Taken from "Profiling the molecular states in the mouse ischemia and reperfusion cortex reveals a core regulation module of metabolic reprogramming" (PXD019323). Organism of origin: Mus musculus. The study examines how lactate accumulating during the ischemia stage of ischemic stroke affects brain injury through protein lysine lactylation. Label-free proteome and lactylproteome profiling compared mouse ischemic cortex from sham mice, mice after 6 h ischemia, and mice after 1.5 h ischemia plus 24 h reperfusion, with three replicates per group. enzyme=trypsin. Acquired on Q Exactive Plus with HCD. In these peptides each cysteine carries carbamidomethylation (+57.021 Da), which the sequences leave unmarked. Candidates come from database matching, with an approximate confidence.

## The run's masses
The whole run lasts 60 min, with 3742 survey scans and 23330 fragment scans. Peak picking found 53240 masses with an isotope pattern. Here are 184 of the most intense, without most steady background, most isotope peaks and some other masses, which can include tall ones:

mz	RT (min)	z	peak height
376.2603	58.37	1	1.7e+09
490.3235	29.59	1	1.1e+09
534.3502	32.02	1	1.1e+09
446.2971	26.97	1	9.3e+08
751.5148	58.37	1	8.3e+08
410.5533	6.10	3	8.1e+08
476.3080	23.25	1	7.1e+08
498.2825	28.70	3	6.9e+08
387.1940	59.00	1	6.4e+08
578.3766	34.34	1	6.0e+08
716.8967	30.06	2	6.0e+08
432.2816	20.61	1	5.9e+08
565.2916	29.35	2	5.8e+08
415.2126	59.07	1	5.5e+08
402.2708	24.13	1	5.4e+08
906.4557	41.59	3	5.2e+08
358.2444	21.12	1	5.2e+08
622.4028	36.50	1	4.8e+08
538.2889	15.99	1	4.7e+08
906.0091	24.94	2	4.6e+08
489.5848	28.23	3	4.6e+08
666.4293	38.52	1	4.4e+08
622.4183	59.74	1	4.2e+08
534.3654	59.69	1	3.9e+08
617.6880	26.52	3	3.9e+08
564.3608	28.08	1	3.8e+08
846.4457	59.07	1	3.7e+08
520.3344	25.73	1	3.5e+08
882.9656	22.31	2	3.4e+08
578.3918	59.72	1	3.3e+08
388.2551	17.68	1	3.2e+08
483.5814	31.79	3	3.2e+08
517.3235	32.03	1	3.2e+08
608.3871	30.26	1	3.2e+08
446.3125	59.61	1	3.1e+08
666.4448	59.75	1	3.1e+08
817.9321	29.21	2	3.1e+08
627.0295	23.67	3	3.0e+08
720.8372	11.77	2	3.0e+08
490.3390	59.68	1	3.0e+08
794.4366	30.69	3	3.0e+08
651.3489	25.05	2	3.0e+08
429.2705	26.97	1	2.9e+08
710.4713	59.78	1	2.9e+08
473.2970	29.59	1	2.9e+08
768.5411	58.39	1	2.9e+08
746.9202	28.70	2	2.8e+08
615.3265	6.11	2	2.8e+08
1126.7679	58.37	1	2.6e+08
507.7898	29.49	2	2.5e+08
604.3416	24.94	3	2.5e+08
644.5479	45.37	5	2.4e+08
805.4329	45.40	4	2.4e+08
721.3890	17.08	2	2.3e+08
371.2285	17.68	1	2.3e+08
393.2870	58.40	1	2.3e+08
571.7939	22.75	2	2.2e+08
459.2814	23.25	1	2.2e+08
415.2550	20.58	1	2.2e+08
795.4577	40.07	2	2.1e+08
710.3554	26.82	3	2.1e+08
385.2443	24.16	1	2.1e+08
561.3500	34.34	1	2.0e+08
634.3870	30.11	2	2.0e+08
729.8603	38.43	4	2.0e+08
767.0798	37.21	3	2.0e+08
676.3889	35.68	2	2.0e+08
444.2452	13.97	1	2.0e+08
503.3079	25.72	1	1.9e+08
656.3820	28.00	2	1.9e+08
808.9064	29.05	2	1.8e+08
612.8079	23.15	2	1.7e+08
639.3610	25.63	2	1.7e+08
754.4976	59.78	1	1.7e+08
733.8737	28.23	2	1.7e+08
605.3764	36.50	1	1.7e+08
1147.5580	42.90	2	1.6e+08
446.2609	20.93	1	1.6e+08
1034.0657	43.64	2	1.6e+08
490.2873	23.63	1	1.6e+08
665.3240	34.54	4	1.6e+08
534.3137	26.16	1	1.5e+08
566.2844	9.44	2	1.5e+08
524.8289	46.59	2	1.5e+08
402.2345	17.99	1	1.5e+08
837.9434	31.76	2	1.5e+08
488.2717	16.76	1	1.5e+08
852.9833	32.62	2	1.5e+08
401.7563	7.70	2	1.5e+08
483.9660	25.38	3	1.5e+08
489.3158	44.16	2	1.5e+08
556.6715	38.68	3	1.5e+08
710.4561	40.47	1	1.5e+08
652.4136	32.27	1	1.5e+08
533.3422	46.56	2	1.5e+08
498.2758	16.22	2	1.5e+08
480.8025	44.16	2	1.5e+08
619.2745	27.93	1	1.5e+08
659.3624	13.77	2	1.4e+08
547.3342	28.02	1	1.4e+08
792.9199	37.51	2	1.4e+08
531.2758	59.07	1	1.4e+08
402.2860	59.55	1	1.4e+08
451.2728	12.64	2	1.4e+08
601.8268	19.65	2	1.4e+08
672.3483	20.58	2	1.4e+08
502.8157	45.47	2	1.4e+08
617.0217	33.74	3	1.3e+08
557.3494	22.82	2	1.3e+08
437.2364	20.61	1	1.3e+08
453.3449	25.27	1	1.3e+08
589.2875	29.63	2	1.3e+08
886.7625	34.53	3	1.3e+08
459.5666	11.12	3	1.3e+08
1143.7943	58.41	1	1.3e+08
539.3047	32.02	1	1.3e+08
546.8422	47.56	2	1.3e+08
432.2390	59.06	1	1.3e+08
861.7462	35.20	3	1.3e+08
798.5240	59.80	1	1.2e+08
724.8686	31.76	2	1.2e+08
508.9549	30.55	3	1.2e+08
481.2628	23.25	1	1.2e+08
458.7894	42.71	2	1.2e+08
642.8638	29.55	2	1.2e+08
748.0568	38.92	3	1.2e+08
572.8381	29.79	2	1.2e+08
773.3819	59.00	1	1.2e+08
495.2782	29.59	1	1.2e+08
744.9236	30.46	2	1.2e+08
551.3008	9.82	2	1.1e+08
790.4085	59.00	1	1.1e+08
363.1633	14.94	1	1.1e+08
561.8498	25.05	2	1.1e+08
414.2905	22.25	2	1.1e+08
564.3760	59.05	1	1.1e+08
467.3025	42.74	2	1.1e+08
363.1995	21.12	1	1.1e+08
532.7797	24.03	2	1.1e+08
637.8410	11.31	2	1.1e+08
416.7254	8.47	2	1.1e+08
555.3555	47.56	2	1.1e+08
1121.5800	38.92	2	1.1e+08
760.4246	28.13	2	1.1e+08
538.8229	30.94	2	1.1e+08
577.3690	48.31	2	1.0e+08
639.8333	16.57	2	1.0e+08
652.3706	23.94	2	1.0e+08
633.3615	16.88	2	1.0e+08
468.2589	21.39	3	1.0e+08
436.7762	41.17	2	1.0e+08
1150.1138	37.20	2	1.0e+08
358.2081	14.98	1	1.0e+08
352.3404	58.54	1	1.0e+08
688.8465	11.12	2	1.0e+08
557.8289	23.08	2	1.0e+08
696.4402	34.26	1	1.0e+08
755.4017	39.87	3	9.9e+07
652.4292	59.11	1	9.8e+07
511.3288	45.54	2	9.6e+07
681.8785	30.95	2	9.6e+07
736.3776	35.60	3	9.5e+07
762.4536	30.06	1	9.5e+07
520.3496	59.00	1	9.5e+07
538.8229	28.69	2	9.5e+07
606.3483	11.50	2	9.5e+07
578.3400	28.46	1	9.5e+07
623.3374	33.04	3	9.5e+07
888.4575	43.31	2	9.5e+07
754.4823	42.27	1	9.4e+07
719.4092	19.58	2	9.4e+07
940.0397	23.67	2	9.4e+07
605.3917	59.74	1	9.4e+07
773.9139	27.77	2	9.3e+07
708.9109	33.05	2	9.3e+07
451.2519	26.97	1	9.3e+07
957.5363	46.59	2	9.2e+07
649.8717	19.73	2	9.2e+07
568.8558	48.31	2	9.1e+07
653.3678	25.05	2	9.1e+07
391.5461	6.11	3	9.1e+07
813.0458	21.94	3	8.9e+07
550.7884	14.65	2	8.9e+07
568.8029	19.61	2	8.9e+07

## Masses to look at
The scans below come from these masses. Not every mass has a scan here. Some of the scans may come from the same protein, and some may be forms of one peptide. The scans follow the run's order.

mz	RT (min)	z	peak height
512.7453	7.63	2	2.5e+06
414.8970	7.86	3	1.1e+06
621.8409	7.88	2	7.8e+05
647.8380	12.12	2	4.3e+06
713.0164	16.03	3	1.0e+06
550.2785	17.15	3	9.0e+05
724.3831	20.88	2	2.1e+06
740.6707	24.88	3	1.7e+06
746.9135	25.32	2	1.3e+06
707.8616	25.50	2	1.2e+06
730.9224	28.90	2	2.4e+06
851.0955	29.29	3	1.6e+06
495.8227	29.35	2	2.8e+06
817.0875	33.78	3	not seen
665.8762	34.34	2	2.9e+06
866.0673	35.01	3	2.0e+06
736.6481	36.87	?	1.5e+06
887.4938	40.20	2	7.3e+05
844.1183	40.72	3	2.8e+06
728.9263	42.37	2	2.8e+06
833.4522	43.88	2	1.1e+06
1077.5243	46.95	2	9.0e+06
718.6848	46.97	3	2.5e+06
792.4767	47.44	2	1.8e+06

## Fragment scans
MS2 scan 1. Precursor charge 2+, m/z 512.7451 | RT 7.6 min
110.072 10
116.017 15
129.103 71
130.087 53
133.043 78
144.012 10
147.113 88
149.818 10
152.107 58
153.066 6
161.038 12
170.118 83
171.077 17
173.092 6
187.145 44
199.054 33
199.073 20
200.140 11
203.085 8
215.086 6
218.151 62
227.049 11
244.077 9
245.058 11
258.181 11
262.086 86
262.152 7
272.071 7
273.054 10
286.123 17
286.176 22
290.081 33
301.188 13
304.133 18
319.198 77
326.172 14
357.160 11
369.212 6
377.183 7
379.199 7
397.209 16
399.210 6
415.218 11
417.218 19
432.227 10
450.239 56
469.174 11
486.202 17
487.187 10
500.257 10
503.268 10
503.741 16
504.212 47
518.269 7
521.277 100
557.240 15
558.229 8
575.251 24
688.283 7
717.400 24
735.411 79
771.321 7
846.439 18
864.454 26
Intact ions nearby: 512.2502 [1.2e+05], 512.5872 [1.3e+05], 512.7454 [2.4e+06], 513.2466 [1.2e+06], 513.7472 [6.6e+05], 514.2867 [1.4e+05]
Explained peaks: {"y5": 521.277, "y1": 147.113, "a2": 262.086, "y6": 735.411, "a1": 133.043, "y3": 319.198, "y1-H2O": 129.103, "y2": 218.151, "y4": 450.239, "y1-NH3": 130.087, "b3": 504.212, "b2": 290.081, "y7": 864.454, "b4": 575.251, "y6-H2O": 717.400, "internal K[+86.0368]A": 286.176, "internal K[+86.0368]AM": 417.218, "y7-H2O": 846.439, "internal AMT": 304.133, "b3-H2O": 486.202, "internal AMT-H2O": 286.123, "internal EK[+86.0368]A-H2O": 397.209, "parent-H2O²⁺": 503.741, "b4-H2O": 557.240, "y3-H2O": 301.188, "y2-H2O": 200.140, "internal EK[+86.0368]A": 415.218, "internal K[+86.0368]A-CO": 258.181, "y5-H2O": 503.268, "y4-H2O": 432.227, "b3-NH3": 487.187, "b4-NH3": 558.229, "internal AM": 203.085, "b2-H2O": 272.071, "b5-H2O": 688.283, "internal K[+86.0368]AMT": 518.269, "internal TA": 173.092}
Possible identities:
1. CEK[+86.0368]AMTAK [fairly confident]

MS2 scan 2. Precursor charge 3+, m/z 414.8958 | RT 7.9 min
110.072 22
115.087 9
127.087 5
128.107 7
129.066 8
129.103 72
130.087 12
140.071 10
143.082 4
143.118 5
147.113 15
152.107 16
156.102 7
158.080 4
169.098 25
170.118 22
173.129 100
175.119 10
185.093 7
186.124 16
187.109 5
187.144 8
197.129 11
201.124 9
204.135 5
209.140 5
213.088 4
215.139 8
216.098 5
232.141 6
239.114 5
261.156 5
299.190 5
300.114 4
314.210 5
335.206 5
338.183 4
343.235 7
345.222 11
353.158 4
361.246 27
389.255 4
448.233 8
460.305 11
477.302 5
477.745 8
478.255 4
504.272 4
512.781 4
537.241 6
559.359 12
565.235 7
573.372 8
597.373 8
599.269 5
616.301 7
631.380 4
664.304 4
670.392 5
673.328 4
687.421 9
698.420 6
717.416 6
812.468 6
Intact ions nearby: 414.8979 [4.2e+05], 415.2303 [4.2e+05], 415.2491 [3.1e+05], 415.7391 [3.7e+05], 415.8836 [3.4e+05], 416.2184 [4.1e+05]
Explained peaks: {"a2": 173.129, "y1-H2O": 129.103, "y2": 361.246, "immonium H": 110.072, "y1": 147.113, "y1-NH3": 130.087, "b2": 201.124, "y4": 597.373, "y2-H2O": 343.235, "y5": 698.420, "y6": 812.468, "y4²⁺": 299.190, "internal NTH": 353.158, "internal THV": 338.183, "y8-H2O²⁺": 512.781}
Possible identities:
1. SLETNTHVK[+86.0368]K [fairly confident]

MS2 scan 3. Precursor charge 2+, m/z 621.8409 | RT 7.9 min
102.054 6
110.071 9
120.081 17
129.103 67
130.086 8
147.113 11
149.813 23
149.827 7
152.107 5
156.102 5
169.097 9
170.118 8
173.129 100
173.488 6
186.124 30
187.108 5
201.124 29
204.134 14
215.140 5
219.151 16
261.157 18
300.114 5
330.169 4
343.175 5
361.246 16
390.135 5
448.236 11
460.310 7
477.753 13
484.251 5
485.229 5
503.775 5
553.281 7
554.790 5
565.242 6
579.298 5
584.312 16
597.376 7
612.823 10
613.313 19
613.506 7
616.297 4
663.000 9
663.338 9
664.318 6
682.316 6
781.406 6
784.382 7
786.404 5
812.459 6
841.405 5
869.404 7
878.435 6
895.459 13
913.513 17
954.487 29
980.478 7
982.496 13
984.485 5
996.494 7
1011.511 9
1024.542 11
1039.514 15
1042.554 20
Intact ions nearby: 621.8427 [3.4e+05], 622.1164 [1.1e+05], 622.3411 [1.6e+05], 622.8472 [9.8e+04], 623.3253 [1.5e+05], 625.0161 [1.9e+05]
The same neutral mass as scan 2, at another charge and at about the same time. Recurring here: that scan's b2, y1, y2, y4 and y6.
Explained peaks: {"a2": 173.129, "y1-H2O": 129.103, "b2": 201.124, "y8": 1042.554, "y7": 913.513, "y2": 361.246, "y8-H2O": 1024.542, "y1": 147.113, "immonium H": 110.071, "y1-NH3": 130.086, "y4": 597.376, "y3": 460.310, "y6": 812.459, "immonium E": 102.054, "b3": 330.169}
Possible identities:
1. SLETNTHVK[+86.0368]K [fairly confident]

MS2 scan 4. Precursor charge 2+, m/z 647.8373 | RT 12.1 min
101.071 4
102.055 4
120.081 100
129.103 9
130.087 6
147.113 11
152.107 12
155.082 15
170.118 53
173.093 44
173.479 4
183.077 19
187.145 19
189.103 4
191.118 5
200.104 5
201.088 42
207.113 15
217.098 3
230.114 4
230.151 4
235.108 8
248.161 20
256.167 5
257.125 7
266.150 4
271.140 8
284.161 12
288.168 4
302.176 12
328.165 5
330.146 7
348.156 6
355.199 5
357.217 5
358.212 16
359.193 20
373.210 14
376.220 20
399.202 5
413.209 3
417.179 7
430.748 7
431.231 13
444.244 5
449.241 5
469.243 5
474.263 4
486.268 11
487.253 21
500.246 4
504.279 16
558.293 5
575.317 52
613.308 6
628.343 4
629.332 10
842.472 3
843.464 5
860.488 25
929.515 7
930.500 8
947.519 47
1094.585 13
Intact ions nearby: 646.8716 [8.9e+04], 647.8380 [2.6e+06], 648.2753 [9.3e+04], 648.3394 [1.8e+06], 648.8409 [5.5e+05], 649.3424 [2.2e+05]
Explained peaks: {"immonium F": 120.081, "y5": 575.317, "y8": 947.519, "a2": 173.093, "b2": 201.088, "y7": 860.488, "y4-NH3": 487.253, "y3-NH3": 359.193, "y3": 376.220, "y2": 248.161, "b2-H2O": 183.077, "y4": 504.279, "y3-H2O": 358.212, "internal FS-CO": 207.113, "internal SK[+86.0368]A": 373.210, "y9": 1094.585, "internal FSK[+86.0368]-H2O": 431.231, "y1": 147.113, "y4-H2O": 486.268, "y6-NH3": 629.332, "y1-H2O": 129.103, "y8-NH3": 930.500, "internal FS": 235.108, "internal AAQ": 271.140, "b4-H2O": 417.179, "y8-H2O": 929.515, "internal QQ": 257.125, "y7²⁺": 430.748, "b3-H2O": 330.146, "y1-NH3": 130.087, "b3": 348.156, "internal AQ": 200.104, "internal AQQ": 328.165, "internal K[+86.0368]AA": 357.217, "y5-NH3": 558.293, "internal SK[+86.0368]AA": 444.244, "internal FSK[+86.0368]": 449.241, "internal SK[+86.0368]A-H2O": 355.199, "internal AAQQ": 399.202, "y7-NH3": 843.464, "y2-H2O": 230.151, "internal QT": 230.114, "a1": 102.055, "y8²⁺": 474.263, "y6-H2O": 628.343, "immonium Q": 101.071, "internal FS-H2O": 217.098, "y7-H2O": 842.472}
Possible identities:
1. EAFSK[+86.0368]AAQQTK [fairly confident]

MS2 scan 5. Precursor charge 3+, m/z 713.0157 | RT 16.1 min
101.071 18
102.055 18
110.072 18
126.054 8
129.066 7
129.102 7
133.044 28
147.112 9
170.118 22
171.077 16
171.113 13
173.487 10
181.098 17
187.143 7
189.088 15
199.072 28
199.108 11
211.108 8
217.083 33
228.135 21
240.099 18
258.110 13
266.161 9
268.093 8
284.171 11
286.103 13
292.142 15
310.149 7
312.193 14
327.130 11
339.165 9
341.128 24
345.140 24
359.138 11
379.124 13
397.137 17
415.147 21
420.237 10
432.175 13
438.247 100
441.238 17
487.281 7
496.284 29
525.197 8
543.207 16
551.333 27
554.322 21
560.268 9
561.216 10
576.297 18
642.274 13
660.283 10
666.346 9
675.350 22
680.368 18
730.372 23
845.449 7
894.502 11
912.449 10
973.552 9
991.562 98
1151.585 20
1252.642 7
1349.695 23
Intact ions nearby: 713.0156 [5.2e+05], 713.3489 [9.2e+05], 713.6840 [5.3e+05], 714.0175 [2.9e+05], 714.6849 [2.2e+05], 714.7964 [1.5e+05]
Explained peaks: {"y4": 438.247, "y8": 991.562, "b2": 217.083, "y8²⁺": 496.284, "immonium C(cam)": 133.044, "b2-H2O": 199.072, "y5": 551.333, "internal SEQ": 345.140, "internal PTC-H2O": 341.128, "y11": 1349.695, "y12-H2O²⁺": 730.372, "y11²⁺": 675.350, "b4-H2O": 415.147, "internal QV": 228.135, "internal PK[+86.0368]EL": 554.322, "y9": 1151.585, "y9²⁺": 576.297, "a1": 102.055, "internal EQ-H2O": 240.099, "immonium Q": 101.071, "immonium H": 110.072, "y6": 680.368, "internal PT-H2O": 181.098, "internal PK[+86.0368]E": 441.238, "b5-H2O": 543.207, "a2": 189.088, "internal PGH": 292.142, "internal PK[+86.0368]": 312.193, "internal EQ": 258.110, "b3-H2O": 286.103, "b6-H2O": 642.274, "internal PT-CO": 171.113, "internal SSEQ": 432.175, "internal SEQ-H2O": 327.130, "y2": 284.171, "internal PTC": 359.138, "internal PT": 199.108, "y7": 894.502, "b6": 660.283, "b5": 561.216, "y4-H2O": 420.237, "y8-H2O": 973.552, "y1": 147.112, "y11-H2O²⁺": 666.346, "y2-H2O": 266.161, "y8-H2O²⁺": 487.281, "y1-H2O": 129.102, "y10": 1252.642}
Possible identities:
1. ESSEQVQPTCPK[+86.0368]ELPGHK [fairly confident]

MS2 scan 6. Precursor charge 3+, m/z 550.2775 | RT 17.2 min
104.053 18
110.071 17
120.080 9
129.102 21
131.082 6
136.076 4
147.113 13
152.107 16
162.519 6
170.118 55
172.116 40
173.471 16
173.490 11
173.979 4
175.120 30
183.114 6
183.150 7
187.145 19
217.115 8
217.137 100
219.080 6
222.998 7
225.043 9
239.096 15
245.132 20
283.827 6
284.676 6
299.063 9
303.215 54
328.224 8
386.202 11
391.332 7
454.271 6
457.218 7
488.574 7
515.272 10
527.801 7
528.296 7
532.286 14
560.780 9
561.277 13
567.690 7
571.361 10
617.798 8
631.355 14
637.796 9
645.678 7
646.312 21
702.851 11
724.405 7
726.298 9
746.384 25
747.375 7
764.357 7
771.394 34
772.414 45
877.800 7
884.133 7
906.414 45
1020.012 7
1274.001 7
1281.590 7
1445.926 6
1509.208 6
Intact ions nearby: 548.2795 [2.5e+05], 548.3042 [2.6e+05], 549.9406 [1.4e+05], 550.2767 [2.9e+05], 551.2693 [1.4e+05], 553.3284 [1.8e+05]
Explained peaks: {"a2": 217.137, "y2": 303.215, "y7": 906.414, "y1": 175.120, "y6": 746.384, "y10²⁺": 646.312, "b2": 245.132, "immonium M": 104.053, "y4": 532.286, "y5": 631.355, "internal GNK[+86.0368]": 386.202, "y11²⁺": 702.851, "y10-NH3²⁺": 637.796, "y8²⁺": 560.780, "y9²⁺": 617.798}
Possible identities:
1. MILGNK[+86.0368]CDVNDKR [fairly confident]

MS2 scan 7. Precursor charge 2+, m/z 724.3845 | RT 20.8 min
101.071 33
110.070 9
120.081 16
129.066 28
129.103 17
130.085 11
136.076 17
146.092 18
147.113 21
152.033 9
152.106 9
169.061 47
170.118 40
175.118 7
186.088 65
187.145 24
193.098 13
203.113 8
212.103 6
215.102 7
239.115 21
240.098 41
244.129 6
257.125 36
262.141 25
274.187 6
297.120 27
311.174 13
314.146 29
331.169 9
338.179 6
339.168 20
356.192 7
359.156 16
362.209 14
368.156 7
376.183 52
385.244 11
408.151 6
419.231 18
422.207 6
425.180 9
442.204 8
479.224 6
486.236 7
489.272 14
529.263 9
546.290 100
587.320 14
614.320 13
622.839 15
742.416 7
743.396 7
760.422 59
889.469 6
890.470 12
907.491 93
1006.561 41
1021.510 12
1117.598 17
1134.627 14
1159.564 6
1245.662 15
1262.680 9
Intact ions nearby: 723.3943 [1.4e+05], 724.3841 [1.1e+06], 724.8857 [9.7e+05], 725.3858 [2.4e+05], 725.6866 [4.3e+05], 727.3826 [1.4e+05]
Explained peaks: {"y5": 546.290, "y7": 907.491, "b2": 186.088, "y6": 760.422, "y3": 376.183, "b2-NH3": 169.061, "y8": 1006.561, "internal QQ": 257.125, "immonium Q": 101.071, "b3": 314.146, "b3-NH3": 297.120, "y2": 262.141, "y1": 147.113, "internal FK[+86.0368]G": 419.231, "y1-H2O": 129.103, "y9-NH3": 1117.598, "immonium F": 120.081, "y3-NH3": 359.156, "y10-NH3": 1245.662, "y10-H2O²⁺": 622.839, "y4": 489.272, "y9": 1134.627, "internal FK[+86.0368]": 362.209, "y7-NH3": 890.470, "internal K[+86.0368]GL": 385.244, "y1-NH3": 130.085, "y5-NH3": 529.263, "y10": 1262.680, "b4-NH3": 425.180, "b4": 442.204, "internal QQV": 356.192, "y6-H2O": 742.416, "y6-NH3": 743.396, "y2-H2O": 244.129}
Possible identities:
1. GQQQVFK[+86.0368]GLNDK [fairly confident]

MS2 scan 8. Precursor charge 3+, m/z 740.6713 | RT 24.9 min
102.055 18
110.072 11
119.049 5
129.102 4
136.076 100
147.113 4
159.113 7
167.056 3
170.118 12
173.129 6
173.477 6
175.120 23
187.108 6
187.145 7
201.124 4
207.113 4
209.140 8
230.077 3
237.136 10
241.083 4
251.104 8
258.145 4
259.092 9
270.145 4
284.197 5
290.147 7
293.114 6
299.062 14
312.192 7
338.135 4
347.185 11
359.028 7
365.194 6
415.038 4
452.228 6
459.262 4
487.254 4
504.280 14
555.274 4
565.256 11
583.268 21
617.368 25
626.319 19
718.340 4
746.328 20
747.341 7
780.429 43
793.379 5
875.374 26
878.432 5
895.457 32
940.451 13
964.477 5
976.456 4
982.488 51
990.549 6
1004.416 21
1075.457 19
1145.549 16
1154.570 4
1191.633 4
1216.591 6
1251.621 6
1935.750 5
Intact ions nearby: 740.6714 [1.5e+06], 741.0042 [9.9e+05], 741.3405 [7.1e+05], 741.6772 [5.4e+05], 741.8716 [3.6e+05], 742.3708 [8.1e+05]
Explained peaks: {"immonium Y": 136.076, "y7": 982.488, "y5": 780.429, "y6": 895.457, "b7": 875.374, "y4": 617.368, "y1": 175.120, "b8": 1004.416, "b5": 583.268, "b6": 746.328, "b9": 1075.457, "immonium E": 102.055, "y8": 1145.549, "y3": 504.280, "b3-H2O": 347.185, "b5-H2O": 565.256, "immonium H": 110.072, "b2": 237.136, "internal EE": 259.092, "a2": 209.140, "internal YS": 251.104, "y2": 290.147, "b4": 452.228, "internal YE": 293.114, "b3": 365.194, "y9": 1216.591, "y6-NH3": 878.432, "y7-H2O": 964.477, "a6": 718.340, "internal EE-H2O": 241.083, "y3-NH3": 487.254, "a5": 555.274}
Possible identities:
1. HVQSMYEEAYSDYLK[+86.0368]DR [fairly confident]

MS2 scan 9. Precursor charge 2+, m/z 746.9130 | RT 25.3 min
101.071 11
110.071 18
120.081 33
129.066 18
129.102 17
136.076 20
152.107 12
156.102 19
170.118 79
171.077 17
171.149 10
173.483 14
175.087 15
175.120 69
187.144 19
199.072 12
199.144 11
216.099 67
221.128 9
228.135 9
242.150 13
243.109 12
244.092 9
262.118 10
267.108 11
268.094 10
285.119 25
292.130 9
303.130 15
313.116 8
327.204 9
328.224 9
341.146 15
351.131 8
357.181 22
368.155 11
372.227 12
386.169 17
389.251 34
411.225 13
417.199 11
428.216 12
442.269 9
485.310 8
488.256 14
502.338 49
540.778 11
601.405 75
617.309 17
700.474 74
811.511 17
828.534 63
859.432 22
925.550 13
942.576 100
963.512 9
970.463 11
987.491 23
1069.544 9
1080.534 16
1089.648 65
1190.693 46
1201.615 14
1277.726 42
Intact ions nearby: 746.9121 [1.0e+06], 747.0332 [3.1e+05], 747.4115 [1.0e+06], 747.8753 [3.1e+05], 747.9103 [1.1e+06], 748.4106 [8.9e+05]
Explained peaks: {"y7": 942.576, "y4": 601.405, "y5": 700.474, "y1": 175.120, "b2": 216.099, "y8": 1089.648, "y6": 828.534, "y3": 502.338, "y9": 1190.693, "y10": 1277.726, "y2": 389.251, "immonium F": 120.081, "b3-H2O": 285.119, "y6-NH3": 811.511, "b4-H2O": 386.169, "b3": 303.130, "y7-NH3": 925.550, "y2-NH3": 372.227, "b2-NH3": 199.072, "internal NQ": 243.109, "internal VV": 199.144, "immonium Q": 101.071, "internal VV-CO": 171.149, "internal FN": 262.118, "internal QV": 228.135, "internal QVV": 327.204, "internal LK[+86.0368]": 328.224, "y3-NH3": 485.310}
Possible identities:
1. TNSTFNQVVLK[+86.0368]R [fairly confident]

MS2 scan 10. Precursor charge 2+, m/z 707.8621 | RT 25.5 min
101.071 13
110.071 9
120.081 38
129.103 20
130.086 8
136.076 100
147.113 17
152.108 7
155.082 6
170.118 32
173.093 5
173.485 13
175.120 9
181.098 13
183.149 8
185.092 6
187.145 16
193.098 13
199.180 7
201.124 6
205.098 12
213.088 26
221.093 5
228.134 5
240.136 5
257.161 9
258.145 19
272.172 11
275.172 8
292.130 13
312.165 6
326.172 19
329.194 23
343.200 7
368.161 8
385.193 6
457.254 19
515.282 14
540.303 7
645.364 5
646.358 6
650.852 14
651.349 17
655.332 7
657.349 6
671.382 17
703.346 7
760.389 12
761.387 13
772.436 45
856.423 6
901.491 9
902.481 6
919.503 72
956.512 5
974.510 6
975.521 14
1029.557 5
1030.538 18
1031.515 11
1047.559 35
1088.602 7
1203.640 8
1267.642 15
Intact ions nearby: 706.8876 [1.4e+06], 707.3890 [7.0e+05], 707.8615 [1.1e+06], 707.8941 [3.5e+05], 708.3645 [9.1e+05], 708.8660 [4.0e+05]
Explained peaks: {"immonium Y": 136.076, "y7": 919.503, "y6": 772.436, "immonium F": 120.081, "y8": 1047.559, "y3": 329.194, "y4": 457.254, "y8-NH3": 1030.538, "y5": 671.382, "y10": 1267.642, "y8-H2O²⁺": 515.282, "immonium Q": 101.071, "internal GY-CO": 193.098, "internal YQ": 292.130, "b2": 205.098, "y2": 272.172, "y1": 175.120, "y7-H2O": 901.491, "b3": 368.161, "internal K[+86.0368]Q": 343.200, "internal GP": 155.082, "y7-NH3": 902.481, "y3-NH3": 312.165, "internal GY": 221.093, "y8-H2O": 1029.557}
Possible identities:
1. FGYQFTK[+86.0368]QGPR [fairly confident]

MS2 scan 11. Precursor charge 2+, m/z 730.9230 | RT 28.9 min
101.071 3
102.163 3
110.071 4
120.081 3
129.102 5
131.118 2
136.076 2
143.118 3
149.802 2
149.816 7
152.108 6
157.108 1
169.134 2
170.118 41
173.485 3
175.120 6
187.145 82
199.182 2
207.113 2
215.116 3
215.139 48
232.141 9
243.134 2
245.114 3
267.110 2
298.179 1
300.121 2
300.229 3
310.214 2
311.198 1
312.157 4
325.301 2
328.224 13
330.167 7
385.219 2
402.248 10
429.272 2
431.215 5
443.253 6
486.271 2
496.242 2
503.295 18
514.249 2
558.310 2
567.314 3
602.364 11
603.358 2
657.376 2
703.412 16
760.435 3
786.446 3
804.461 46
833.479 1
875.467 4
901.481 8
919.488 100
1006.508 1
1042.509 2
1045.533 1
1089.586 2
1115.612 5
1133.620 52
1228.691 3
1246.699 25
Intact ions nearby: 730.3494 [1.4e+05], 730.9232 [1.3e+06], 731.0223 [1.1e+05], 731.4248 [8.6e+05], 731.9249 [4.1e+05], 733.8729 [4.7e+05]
Explained peaks: {"y9": 919.488, "a2": 187.145, "y10": 1133.620, "b2": 215.139, "y8": 804.461, "y11": 1246.699, "y5": 503.295, "y7": 703.412, "b3": 328.224, "y6": 602.364, "y4": 402.248, "y2": 232.141, "y9-H2O": 901.481, "internal K[+86.0368]D": 330.167, "y1": 175.120, "internal LK[+86.0368]D": 443.253, "y10-H2O": 1115.612, "internal K[+86.0368]DT": 431.215, "a3": 300.229, "y8-H2O": 786.446, "y2-NH3": 215.116, "y10²⁺": 567.314, "y11-H2O": 1228.691, "y4-NH3": 385.219, "b3-H2O": 310.214, "y5-NH3": 486.271, "y10-H2O²⁺": 558.310, "y1-H2O": 157.108}
Possible identities:
1. TLLK[+86.0368]DTTVTGLGR [fairly confident]

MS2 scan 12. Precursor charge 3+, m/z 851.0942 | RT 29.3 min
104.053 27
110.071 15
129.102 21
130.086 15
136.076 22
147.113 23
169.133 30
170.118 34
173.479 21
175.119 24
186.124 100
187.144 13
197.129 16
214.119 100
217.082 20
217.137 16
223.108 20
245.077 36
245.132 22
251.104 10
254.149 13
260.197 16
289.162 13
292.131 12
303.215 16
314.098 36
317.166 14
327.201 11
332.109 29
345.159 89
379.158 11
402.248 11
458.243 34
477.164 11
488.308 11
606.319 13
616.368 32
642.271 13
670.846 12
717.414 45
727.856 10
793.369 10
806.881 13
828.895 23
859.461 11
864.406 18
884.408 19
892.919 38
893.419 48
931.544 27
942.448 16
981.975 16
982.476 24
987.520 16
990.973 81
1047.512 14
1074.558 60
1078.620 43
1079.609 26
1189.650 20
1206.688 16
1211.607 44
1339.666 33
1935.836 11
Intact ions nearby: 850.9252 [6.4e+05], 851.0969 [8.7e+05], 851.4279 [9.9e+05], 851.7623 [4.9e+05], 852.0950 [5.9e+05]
Explained peaks: {"a2": 186.124, "b2": 214.119, "b3": 345.159, "y18²⁺": 990.973, "y8": 1074.558, "y16²⁺ 13C": 893.419, "y9": 1211.607, "y16²⁺": 892.919, "b4": 458.243, "y11": 1339.666, "y4": 616.368, "internal PV-CO": 169.133, "immonium M": 104.053, "y18-NH3²⁺": 982.476, "y1": 175.119, "internal ML": 245.132, "y16-NH3²⁺": 884.408, "y15²⁺": 864.406, "y18-H2O²⁺": 981.975, "internal ML-CO": 217.137, "y7": 987.520, "internal PV": 197.129, "y17²⁺": 942.448, "immonium H": 110.071, "y19²⁺": 1047.512, "a3": 317.166, "y9²⁺": 606.319, "internal PVG": 254.149, "y2": 289.162, "y6": 859.461, "y3": 402.248, "y12²⁺": 727.856}
Possible identities:
1. NVMLLPVGSADDGAHSQNEK[+86.0368]LNR [fairly confident]

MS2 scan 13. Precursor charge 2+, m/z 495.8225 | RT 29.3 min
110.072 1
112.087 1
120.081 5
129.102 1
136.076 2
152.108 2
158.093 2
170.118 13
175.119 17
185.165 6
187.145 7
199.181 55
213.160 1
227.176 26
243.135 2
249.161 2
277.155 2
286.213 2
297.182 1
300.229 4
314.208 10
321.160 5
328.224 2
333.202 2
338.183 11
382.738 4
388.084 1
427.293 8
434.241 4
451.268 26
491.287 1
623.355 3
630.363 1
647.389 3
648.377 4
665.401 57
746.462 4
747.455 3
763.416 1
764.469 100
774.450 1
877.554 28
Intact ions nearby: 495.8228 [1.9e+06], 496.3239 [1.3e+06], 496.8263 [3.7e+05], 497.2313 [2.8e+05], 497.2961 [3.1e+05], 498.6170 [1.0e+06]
Explained peaks: {"y5": 764.469, "y4": 665.401, "a2": 199.181, "y6": 877.554, "y3": 451.268, "b2": 227.176, "y1": 175.119, "y2": 338.183, "internal VK[+86.0368]": 314.208, "internal LVK[+86.0368]": 427.293, "internal LV-CO": 185.165, "y2-NH3": 321.160, "y3-NH3": 434.241, "y4-NH3": 648.377, "internal K[+86.0368]L-CO": 300.229, "y5²⁺": 382.738, "y4-H2O": 647.389, "internal K[+86.0368]L": 328.224, "immonium Y": 136.076, "internal LY-CO": 249.161, "y1-NH3": 158.093, "y4²⁺": 333.202, "internal LY": 277.155, "internal VK[+86.0368]-CO": 286.213, "internal K[+86.0368]LY": 491.287, "internal LV": 213.160, "immonium R-NH3": 112.087}
Possible identities:
1. LLVK[+86.0368]LYR [fairly confident]

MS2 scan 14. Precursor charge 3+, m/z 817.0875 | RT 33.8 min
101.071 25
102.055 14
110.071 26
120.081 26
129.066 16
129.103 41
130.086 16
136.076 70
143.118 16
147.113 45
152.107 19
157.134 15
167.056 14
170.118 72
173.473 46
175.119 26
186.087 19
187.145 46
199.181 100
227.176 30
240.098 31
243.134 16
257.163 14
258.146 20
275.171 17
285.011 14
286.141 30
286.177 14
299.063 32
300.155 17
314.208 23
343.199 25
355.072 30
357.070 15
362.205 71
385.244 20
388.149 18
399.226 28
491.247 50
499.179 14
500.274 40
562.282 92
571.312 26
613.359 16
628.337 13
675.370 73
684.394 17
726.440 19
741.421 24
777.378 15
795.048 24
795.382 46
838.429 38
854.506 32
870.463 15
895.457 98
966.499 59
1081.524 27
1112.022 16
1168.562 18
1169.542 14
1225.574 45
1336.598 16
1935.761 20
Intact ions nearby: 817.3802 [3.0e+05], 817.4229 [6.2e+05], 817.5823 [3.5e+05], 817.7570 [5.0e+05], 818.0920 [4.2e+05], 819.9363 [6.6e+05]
Explained peaks: {"a2": 199.181, "y8": 895.457, "y5": 562.282, "y6": 675.370, "y3": 362.205, "immonium Y": 136.076, "y9": 966.499, "y4": 491.247, "y1": 147.113, "y12": 1225.574, "y1-H2O": 129.103, "internal DAVK[+86.0368]": 500.274, "y7": 838.429, "b8": 854.506, "internal DAV": 286.141, "b2": 227.176, "internal IDAV": 399.226, "y10": 1081.524, "immonium Q": 101.071, "internal K[+86.0368]AG": 343.199, "a3": 314.208, "y2-NH3": 258.146, "internal AVK[+86.0368]": 385.244, "internal QG": 186.087, "b6": 726.440, "y11": 1168.562, "internal QGSD": 388.149, "internal IDA": 300.155, "y2": 275.171, "internal AG": 129.066, "y13-NH3": 1336.598, "y1-NH3": 130.086, "internal LE": 243.134, "immonium E": 102.055, "internal K[+86.0368]A": 286.177, "y2-H2O": 257.163}
Possible identities:
1. IIDAVK[+86.0368]AGLEQGSDAGYLAESQK [fairly confident]

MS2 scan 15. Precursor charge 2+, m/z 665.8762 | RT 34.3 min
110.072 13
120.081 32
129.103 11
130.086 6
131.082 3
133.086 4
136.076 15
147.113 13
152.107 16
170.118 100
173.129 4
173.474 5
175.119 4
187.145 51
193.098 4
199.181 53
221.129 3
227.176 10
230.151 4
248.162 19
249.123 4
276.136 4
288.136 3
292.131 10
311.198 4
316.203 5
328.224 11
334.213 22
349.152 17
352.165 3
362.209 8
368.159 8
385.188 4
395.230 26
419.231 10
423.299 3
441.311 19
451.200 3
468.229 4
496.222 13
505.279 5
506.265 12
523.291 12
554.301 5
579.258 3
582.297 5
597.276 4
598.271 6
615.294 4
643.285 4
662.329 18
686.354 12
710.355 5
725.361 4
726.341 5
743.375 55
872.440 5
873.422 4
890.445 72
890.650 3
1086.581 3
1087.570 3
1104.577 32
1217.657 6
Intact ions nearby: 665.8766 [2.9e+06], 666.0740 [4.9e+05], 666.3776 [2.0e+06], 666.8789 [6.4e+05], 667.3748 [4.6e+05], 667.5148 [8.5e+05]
Explained peaks: {"y7": 890.445, "y6": 743.375, "a2": 199.181, "immonium F": 120.081, "y8": 1104.577, "y3": 395.230, "internal K[+86.0368]F-CO": 334.213, "y2": 248.162, "b3": 441.311, "internal GYQ": 349.152, "immonium Y": 136.076, "internal FGYQ": 496.222, "y1": 147.113, "y4-NH3": 506.265, "y5": 686.354, "y4": 523.291, "internal LK[+86.0368]": 328.224, "y1-H2O": 129.103, "internal YQ": 292.131, "b2": 227.176, "internal K[+86.0368]FG": 419.231, "internal K[+86.0368]F": 362.209, "internal FGY": 368.159, "y9": 1217.657, "y1-NH3": 130.086, "y7-H2O": 872.440, "y4-H2O": 505.279, "y6-NH3": 726.341, "internal K[+86.0368]FGY": 582.297, "y7-NH3": 873.422, "internal QF": 276.136, "y6-H2O": 725.361, "y2-H2O": 230.151, "internal FT": 249.123, "internal FT-CO": 221.129, "b3-H2O": 423.299}
Possible identities:
1. ILK[+86.0368]FGYQFTK [fairly confident]

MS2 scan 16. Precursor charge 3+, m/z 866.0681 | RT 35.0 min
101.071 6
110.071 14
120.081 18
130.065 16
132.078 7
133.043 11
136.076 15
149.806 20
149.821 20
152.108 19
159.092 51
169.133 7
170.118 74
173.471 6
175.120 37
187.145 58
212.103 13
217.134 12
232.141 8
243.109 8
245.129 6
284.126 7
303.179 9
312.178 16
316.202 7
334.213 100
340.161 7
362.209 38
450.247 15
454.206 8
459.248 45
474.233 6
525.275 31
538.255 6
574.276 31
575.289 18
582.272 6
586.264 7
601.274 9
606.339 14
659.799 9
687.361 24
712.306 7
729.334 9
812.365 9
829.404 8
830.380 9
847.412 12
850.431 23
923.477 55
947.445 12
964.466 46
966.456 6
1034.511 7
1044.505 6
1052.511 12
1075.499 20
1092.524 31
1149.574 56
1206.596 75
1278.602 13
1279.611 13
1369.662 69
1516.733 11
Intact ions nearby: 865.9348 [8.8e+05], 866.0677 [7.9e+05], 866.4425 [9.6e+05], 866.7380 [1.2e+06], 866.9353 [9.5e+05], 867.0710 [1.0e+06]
Explained peaks: {"immonium W": 159.092, "y7": 964.466, "y3": 459.248, "y1": 175.120, "y8": 1092.524, "y4": 574.276, "y5": 687.361, "y6": 850.431, "y8-NH3": 1075.499, "immonium F": 120.081, "y2": 312.178, "immonium Y": 136.076, "immonium H": 110.071, "y9 13C": 1279.611, "y9": 1278.602, "a2": 217.134, "y7-NH3": 947.445, "immonium C(cam)": 133.043, "b7": 830.380, "b6": 729.334, "b7-H2O": 812.365, "b5": 601.274, "b10²⁺": 659.799, "internal PNQN": 454.206, "internal PNQ": 340.161, "b6-NH3": 712.306, "b8": 1044.505, "b2": 245.129, "immonium Q": 101.071, "y8-NH3²⁺": 538.255}
Possible identities:
1. FPNQNQTK[+86.0368]NCWQNYLDFHR [leaning]

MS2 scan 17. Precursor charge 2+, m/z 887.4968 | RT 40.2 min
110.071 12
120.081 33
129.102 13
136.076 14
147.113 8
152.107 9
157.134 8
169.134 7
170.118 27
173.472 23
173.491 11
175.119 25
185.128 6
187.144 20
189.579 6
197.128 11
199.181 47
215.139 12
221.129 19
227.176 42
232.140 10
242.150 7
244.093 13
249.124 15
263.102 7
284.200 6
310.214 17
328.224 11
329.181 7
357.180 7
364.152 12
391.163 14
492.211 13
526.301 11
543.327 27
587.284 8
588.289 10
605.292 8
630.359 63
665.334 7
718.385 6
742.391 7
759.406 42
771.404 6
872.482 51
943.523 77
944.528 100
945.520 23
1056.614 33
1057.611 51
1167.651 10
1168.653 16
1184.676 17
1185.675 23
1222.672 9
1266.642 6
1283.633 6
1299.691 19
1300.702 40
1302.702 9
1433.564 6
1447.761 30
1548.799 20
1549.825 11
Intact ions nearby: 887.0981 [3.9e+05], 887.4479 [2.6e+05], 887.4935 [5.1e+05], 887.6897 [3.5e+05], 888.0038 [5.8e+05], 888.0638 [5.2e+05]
Explained peaks: {"y8": 943.523, "y5": 630.359, "y7": 872.482, "a2": 199.181, "b2": 227.176, "y6": 759.406, "y9": 1056.614, "immonium F": 120.081, "y4": 543.327, "y1": 175.119, "y10 13C": 1185.675, "internal LT-CO": 187.144, "y11": 1299.691, "internal TF-CO": 221.129, "b3-H2O": 310.214, "y10": 1184.676, "internal TF": 249.124, "internal FDQ": 391.163, "internal DQ": 244.093, "internal TFDQ": 492.211, "internal LT": 215.139, "internal TFD": 364.152, "y4-NH3": 526.301, "b3": 328.224, "internal LT-H2O": 197.128, "y2": 232.140, "y10-NH3": 1167.651, "internal LA-CO": 157.134, "internal FD": 263.102, "internal QL": 242.150, "internal DQL": 357.180, "internal LA": 185.128, "b6": 718.385}
Possible identities:
1. ILTFDQLALESPK[+86.0368]GR [fairly confident]

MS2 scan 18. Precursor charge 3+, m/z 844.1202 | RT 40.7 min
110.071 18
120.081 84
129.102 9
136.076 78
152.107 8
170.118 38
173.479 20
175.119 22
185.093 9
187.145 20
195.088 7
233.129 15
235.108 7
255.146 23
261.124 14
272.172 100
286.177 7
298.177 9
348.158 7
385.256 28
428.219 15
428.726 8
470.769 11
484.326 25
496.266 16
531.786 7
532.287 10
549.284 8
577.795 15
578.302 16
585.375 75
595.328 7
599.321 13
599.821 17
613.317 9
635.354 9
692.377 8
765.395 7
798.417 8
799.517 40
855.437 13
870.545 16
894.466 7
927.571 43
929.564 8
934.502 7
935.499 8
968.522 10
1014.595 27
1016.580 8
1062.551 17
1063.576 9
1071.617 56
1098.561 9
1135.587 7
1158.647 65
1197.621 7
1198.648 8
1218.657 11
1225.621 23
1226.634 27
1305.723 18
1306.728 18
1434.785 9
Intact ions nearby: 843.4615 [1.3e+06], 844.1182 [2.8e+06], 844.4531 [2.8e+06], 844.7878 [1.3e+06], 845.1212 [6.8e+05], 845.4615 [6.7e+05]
Explained peaks: {"y2": 272.172, "immonium F": 120.081, "immonium Y": 136.076, "y5": 585.375, "y11": 1158.647, "y10": 1071.617, "y8": 927.571, "y3": 385.256, "y9": 1014.595, "b12 13C": 1226.634, "y4": 484.326, "y2-NH3": 255.146, "b12": 1225.621, "y1": 175.119, "y12 13C": 1306.728, "y12": 1305.723, "immonium H": 110.071, "y7": 870.545, "b11²⁺ 13C": 578.302, "a2": 233.129, "b11²⁺": 577.795, "b8²⁺": 428.219, "b2": 261.124, "b8": 855.437, "b9": 968.522, "b12²⁺": 613.317, "internal PSLSLH": 635.354, "internal PS": 185.093, "internal PSL": 298.177, "y18²⁺": 935.499, "b7": 798.417, "b10²⁺": 549.284, "b3": 348.158, "internal HG": 195.088, "internal AK[+86.0368]": 286.177, "a12": 1197.621, "internal FS": 235.108}
Possible identities:
1. YPSLSLHGIEGAFSGSGAK[+86.0368]TVIPR [fairly confident]

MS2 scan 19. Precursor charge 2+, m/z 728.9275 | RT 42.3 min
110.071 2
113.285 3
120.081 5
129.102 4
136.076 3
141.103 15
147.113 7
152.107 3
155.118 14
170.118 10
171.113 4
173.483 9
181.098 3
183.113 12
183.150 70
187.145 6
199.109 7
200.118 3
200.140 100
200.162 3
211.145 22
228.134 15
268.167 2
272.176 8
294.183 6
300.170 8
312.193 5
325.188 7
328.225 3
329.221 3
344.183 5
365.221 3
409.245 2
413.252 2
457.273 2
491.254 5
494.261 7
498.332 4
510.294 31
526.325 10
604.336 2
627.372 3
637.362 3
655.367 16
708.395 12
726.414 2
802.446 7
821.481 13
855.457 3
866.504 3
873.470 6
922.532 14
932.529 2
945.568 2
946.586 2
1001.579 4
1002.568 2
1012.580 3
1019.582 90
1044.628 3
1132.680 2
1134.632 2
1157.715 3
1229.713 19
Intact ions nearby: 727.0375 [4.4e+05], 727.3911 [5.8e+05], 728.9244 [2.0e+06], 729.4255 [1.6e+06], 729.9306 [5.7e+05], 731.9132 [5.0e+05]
Explained peaks: {"a2": 200.140, "y8": 1019.582, "internal IP-CO": 183.150, "y8²⁺": 510.294, "internal IP": 211.145, "y10": 1229.713, "internal PTLK[+86.0368]E": 655.367, "b2": 228.134, "y7": 922.532, "y6": 821.481, "y5": 708.395, "internal PTLK[+86.0368]": 526.325, "b3": 325.188, "y1": 147.113, "internal PT": 199.109, "y4": 494.261, "internal IPT-H2O": 294.183, "internal IPT": 312.193, "immonium F": 120.081, "internal K[+86.0368]E": 344.183, "internal K[+86.0368]EF": 491.254, "y1-H2O": 129.102, "y8-H2O": 1001.579, "internal PT-CO": 171.113, "y3": 365.221, "internal PT-H2O": 181.098, "internal LK[+86.0368]": 328.225, "internal PIPT": 409.245, "y8-NH3": 1002.568, "y9": 1132.680, "b8-H2O": 945.568, "internal LK[+86.0368]EF": 604.336}
Possible identities:
1. NIPIPTLK[+86.0368]EFAK [fairly confident]

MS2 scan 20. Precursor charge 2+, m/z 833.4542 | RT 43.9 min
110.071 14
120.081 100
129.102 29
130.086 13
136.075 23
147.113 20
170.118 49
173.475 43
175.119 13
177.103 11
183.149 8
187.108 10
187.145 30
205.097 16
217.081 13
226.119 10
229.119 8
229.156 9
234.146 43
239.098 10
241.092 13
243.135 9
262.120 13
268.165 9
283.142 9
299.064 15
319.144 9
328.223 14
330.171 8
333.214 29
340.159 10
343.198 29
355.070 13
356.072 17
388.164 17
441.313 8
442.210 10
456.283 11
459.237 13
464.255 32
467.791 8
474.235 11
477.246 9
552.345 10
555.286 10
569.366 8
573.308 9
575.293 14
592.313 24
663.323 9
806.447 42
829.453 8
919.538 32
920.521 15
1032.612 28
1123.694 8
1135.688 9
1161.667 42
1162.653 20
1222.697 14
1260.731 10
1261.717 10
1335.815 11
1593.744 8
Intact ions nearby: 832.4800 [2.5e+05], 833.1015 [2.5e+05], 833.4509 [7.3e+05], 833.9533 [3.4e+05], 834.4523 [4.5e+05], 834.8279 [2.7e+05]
Explained peaks: {"immonium F": 120.081, "y2": 234.146, "y6": 806.447, "y9": 1161.667, "y7": 919.538, "y4": 464.255, "internal K[+86.0368]Q": 343.198, "y3": 333.214, "y1-H2O": 129.102, "y8": 1032.612, "y5": 592.313, "y1": 147.113, "b5-H2O": 388.164, "b2": 205.097, "y5-NH3": 575.293, "internal LK[+86.0368]": 328.223, "y1-NH3": 130.086, "b3": 262.120, "internal LK[+86.0368]Q": 456.283, "a2": 177.103, "y10": 1260.731, "internal SV": 187.108, "internal EL": 243.135, "internal K[+86.0368]QMV": 573.308, "b4": 319.144, "internal LLK[+86.0368]Q": 569.366, "internal LLK[+86.0368]": 441.313, "internal VE": 229.119}
Possible identities:
1. FGGGSVELLK[+86.0368]QMVSK [fairly confident]

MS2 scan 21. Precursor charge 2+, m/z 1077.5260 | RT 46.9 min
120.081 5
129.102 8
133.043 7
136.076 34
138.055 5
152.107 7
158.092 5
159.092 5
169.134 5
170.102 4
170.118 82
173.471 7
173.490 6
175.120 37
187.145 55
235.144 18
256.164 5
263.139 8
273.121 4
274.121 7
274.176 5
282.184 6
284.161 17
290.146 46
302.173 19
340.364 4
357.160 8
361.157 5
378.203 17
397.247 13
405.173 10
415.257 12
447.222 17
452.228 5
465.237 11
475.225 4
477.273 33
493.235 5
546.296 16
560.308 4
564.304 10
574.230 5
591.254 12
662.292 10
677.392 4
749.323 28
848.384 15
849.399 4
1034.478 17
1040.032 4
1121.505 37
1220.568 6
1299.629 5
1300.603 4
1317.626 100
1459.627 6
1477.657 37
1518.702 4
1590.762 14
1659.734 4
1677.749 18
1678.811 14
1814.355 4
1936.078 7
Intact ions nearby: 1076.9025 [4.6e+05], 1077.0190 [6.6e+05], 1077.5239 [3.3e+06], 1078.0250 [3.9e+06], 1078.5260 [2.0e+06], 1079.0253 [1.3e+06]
Explained peaks: {"y11": 1317.626, "y2": 290.146, "y12": 1477.657, "y1": 175.120, "y9": 1121.505, "immonium Y": 136.076, "b3": 477.273, "y6": 749.323, "internal K[+86.0368]S": 302.173, "a2": 235.144, "y8": 1034.478, "internal YK[+86.0368]S-H2O": 447.222, "internal PVS": 284.161, "internal YK[+86.0368]": 378.203, "b4-H2O": 546.296, "y7": 848.384, "internal K[+86.0368]SL-H2O": 397.247, "y4": 591.254, "internal K[+86.0368]SL": 415.257, "internal YK[+86.0368]S": 465.237, "y5": 662.292, "y3": 405.173, "b4": 564.304, "b2": 263.139, "internal CPV": 357.160, "internal LC": 274.121, "immonium C(cam)": 133.043, "y10": 1220.568, "internal SLC": 361.157, "immonium W": 159.092, "internal K[+86.0368]S-CO": 274.176, "y1-NH3": 158.092, "y4-NH3": 574.230, "b5": 677.392, "y11-NH3": 1300.603, "y2-NH3": 273.121}
Possible identities:
1. VYK[+86.0368]SLCPVSWVSAWDDR [fairly confident]

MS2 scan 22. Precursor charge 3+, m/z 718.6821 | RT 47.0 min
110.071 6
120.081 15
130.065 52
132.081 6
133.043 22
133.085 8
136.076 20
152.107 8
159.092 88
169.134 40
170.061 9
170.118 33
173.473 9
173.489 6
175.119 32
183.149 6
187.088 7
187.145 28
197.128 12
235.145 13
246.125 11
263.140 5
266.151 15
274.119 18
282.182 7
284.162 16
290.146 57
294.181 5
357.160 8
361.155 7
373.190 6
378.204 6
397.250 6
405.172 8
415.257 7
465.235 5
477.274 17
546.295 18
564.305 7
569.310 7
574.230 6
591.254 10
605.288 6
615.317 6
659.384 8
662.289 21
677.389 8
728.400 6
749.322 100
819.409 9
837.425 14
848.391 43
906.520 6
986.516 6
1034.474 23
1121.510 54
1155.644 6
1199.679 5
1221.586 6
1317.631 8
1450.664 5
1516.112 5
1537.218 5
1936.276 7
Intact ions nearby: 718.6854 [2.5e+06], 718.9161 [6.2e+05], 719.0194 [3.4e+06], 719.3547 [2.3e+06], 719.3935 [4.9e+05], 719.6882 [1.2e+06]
Same neutral mass as scan 21, in a different charge state and at about the same time. The peaks in common include scan 21's y3, y4, y5, y6, y7, y8, y9 and y11.
Explained peaks: {"y6": 749.322, "immonium W": 159.092, "y2": 290.146, "y9": 1121.510, "y7": 848.391, "internal PV-CO": 169.134, "y1": 175.119, "y8": 1034.474, "immonium C(cam)": 133.043, "y5": 662.289, "immonium Y": 136.076, "internal SW": 274.119, "b4-H2O": 546.295, "b3": 477.274, "internal PVS": 284.162, "internal PVS-H2O": 266.151, "b6": 837.425, "a2": 235.145, "internal PV": 197.128, "internal SW-CO": 246.125, "y4": 591.254, "b6-H2O": 819.409, "y3": 405.172, "b5-H2O": 659.384, "y11": 1317.631, "b5": 677.389, "internal CPV": 357.160, "internal SLC": 361.155, "b4": 564.305, "internal PVSWV": 569.310, "internal K[+86.0368]SL": 415.257, "y4-NH3": 574.230, "internal VSW": 373.190, "internal YK[+86.0368]": 378.204, "internal YK[+86.0368]S": 465.235, "b2": 263.140}
Possible identities:
1. VYK[+86.0368]SLCPVSWVSAWDDR [fairly confident]

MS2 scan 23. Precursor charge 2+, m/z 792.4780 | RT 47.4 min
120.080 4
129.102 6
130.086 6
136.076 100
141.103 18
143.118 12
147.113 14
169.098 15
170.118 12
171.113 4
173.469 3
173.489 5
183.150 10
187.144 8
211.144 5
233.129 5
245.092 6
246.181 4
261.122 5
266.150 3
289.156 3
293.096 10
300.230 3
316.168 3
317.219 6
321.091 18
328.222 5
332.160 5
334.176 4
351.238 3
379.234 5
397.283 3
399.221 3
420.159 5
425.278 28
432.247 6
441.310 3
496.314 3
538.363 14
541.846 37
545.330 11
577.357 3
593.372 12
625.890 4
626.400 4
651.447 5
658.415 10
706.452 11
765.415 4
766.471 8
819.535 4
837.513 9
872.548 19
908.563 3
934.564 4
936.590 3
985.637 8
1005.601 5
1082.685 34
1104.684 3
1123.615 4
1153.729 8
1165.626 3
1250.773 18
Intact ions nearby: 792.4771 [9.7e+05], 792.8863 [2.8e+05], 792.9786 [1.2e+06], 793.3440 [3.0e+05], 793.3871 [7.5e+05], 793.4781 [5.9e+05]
Explained peaks: {"immonium Y": 136.076, "y9²⁺": 541.846, "y9": 1082.685, "internal PLK[+86.0368]": 425.278, "y7": 872.548, "y11": 1250.773, "internal PA-CO": 141.103, "internal PA": 169.098, "y1": 147.113, "internal PLK[+86.0368]I": 538.363, "a2": 143.118, "internal PAPLK[+86.0368]I": 706.452, "y5": 545.330, "y6": 658.415, "internal PL-CO": 183.150, "y10": 1153.729, "internal PLK[+86.0368]IID": 766.471, "y8": 985.637, "y1-NH3": 130.086, "y3": 317.219, "y1-H2O": 129.102, "y4": 432.247, "internal YP": 261.122, "internal YPA": 332.160, "internal YP-CO": 233.129, "internal PL": 211.144, "internal PAPL": 379.234, "internal PLK[+86.0368]II": 651.447, "internal LK[+86.0368]": 328.222, "y11²⁺": 625.890, "b2": 171.113, "y2": 246.181, "b3": 334.176, "internal APLK[+86.0368]": 496.314, "internal LK[+86.0368]-CO": 300.230, "internal PAP": 266.150, "internal LK[+86.0368]I": 441.310, "b3-H2O": 316.168}
Possible identities:
1. GLYPAPLK[+86.0368]IIDAVK [fairly confident]

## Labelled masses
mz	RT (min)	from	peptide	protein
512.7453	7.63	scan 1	CEK[+86.0368]AMTAK	Cox6b1
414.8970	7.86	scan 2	SLETNTHVK[+86.0368]K	Tmod2
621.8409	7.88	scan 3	SLETNTHVK[+86.0368]K	Tmod2
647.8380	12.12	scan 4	EAFSK[+86.0368]AAQQTK	Aqp4
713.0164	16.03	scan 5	ESSEQVQPTCPK[+86.0368]ELPGHK	Tspan2
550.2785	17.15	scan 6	MILGNK[+86.0368]CDVNDKR	Rab8a
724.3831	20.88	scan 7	GQQQVFK[+86.0368]GLNDK	Hadha
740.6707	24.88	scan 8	HVQSMYEEAYSDYLK[+86.0368]DR	Tspan2
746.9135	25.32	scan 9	TNSTFNQVVLK[+86.0368]R	Rpl18
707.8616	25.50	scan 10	FGYQFTK[+86.0368]QGPR	Tmod2
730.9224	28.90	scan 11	TLLK[+86.0368]DTTVTGLGR	Hadha
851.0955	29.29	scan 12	NVMLLPVGSADDGAHSQNEK[+86.0368]LNR	Cndp2
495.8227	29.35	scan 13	LLVK[+86.0368]LYR	Rpl18
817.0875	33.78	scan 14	IIDAVK[+86.0368]AGLEQGSDAGYLAESQK	Hadha
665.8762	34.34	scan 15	ILK[+86.0368]FGYQFTK	Tmod2
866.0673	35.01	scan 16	FPNQNQTK[+86.0368]NCWQNYLDFHR (uncertain)	Cox6b1, if the peptide is right
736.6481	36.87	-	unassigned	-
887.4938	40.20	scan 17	ILTFDQLALESPK[+86.0368]GR	Rpl18
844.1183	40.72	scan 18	YPSLSLHGIEGAFSGSGAK[+86.0368]TVIPR	Cndp2
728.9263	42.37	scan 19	NIPIPTLK[+86.0368]EFAK	Tmod2
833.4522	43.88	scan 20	FGGGSVELLK[+86.0368]QMVSK	Hadha
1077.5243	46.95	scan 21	VYK[+86.0368]SLCPVSWVSAWDDR	Cox6b1
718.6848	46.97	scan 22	VYK[+86.0368]SLCPVSWVSAWDDR	Cox6b1
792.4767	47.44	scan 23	GLYPAPLK[+86.0368]IIDAVK	Hadha

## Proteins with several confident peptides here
- Scans 1, 21 and 22: 2 peptides of Cytochrome c oxidase subunit 6B1 (Cox6b1, P56391). These scans cover residues 40-47 and 60-76 of its 86 residues. Scan 16 may belong here too.
- Scans 2, 3, 10, 15 and 19: 4 peptides of Tropomodulin-2 (Tmod2, Q9JKK7). These scans cover residues 209-230 and 314-327 of its 351 residues.
- Scans 5 and 8: 2 peptides of Tetraspanin-2 (Tspan2, Q922J6). These scans cover residues 119-135 and 155-172 of its 221 residues.
- Scans 7, 11, 14, 20 and 23: 5 peptides of Trifunctional enzyme subunit alpha, mitochondrial (Hadha, Q8BMS1). These scans cover residues 296-326, 387-411 and 611-625 of its 763 residues.
- Scans 9, 13 and 17: 3 peptides of Large ribosomal subunit protein eL18 (Rpl18, P35980). These scans cover residues 27-33, 39-50 and 120-134 of its 188 residues.
- Scans 12 and 18: 2 peptides of Cytosolic non-specific dipeptidase (Cndp2, Q9D1A2). These scans cover residues 311-334 and 431-453 of its 475 residues.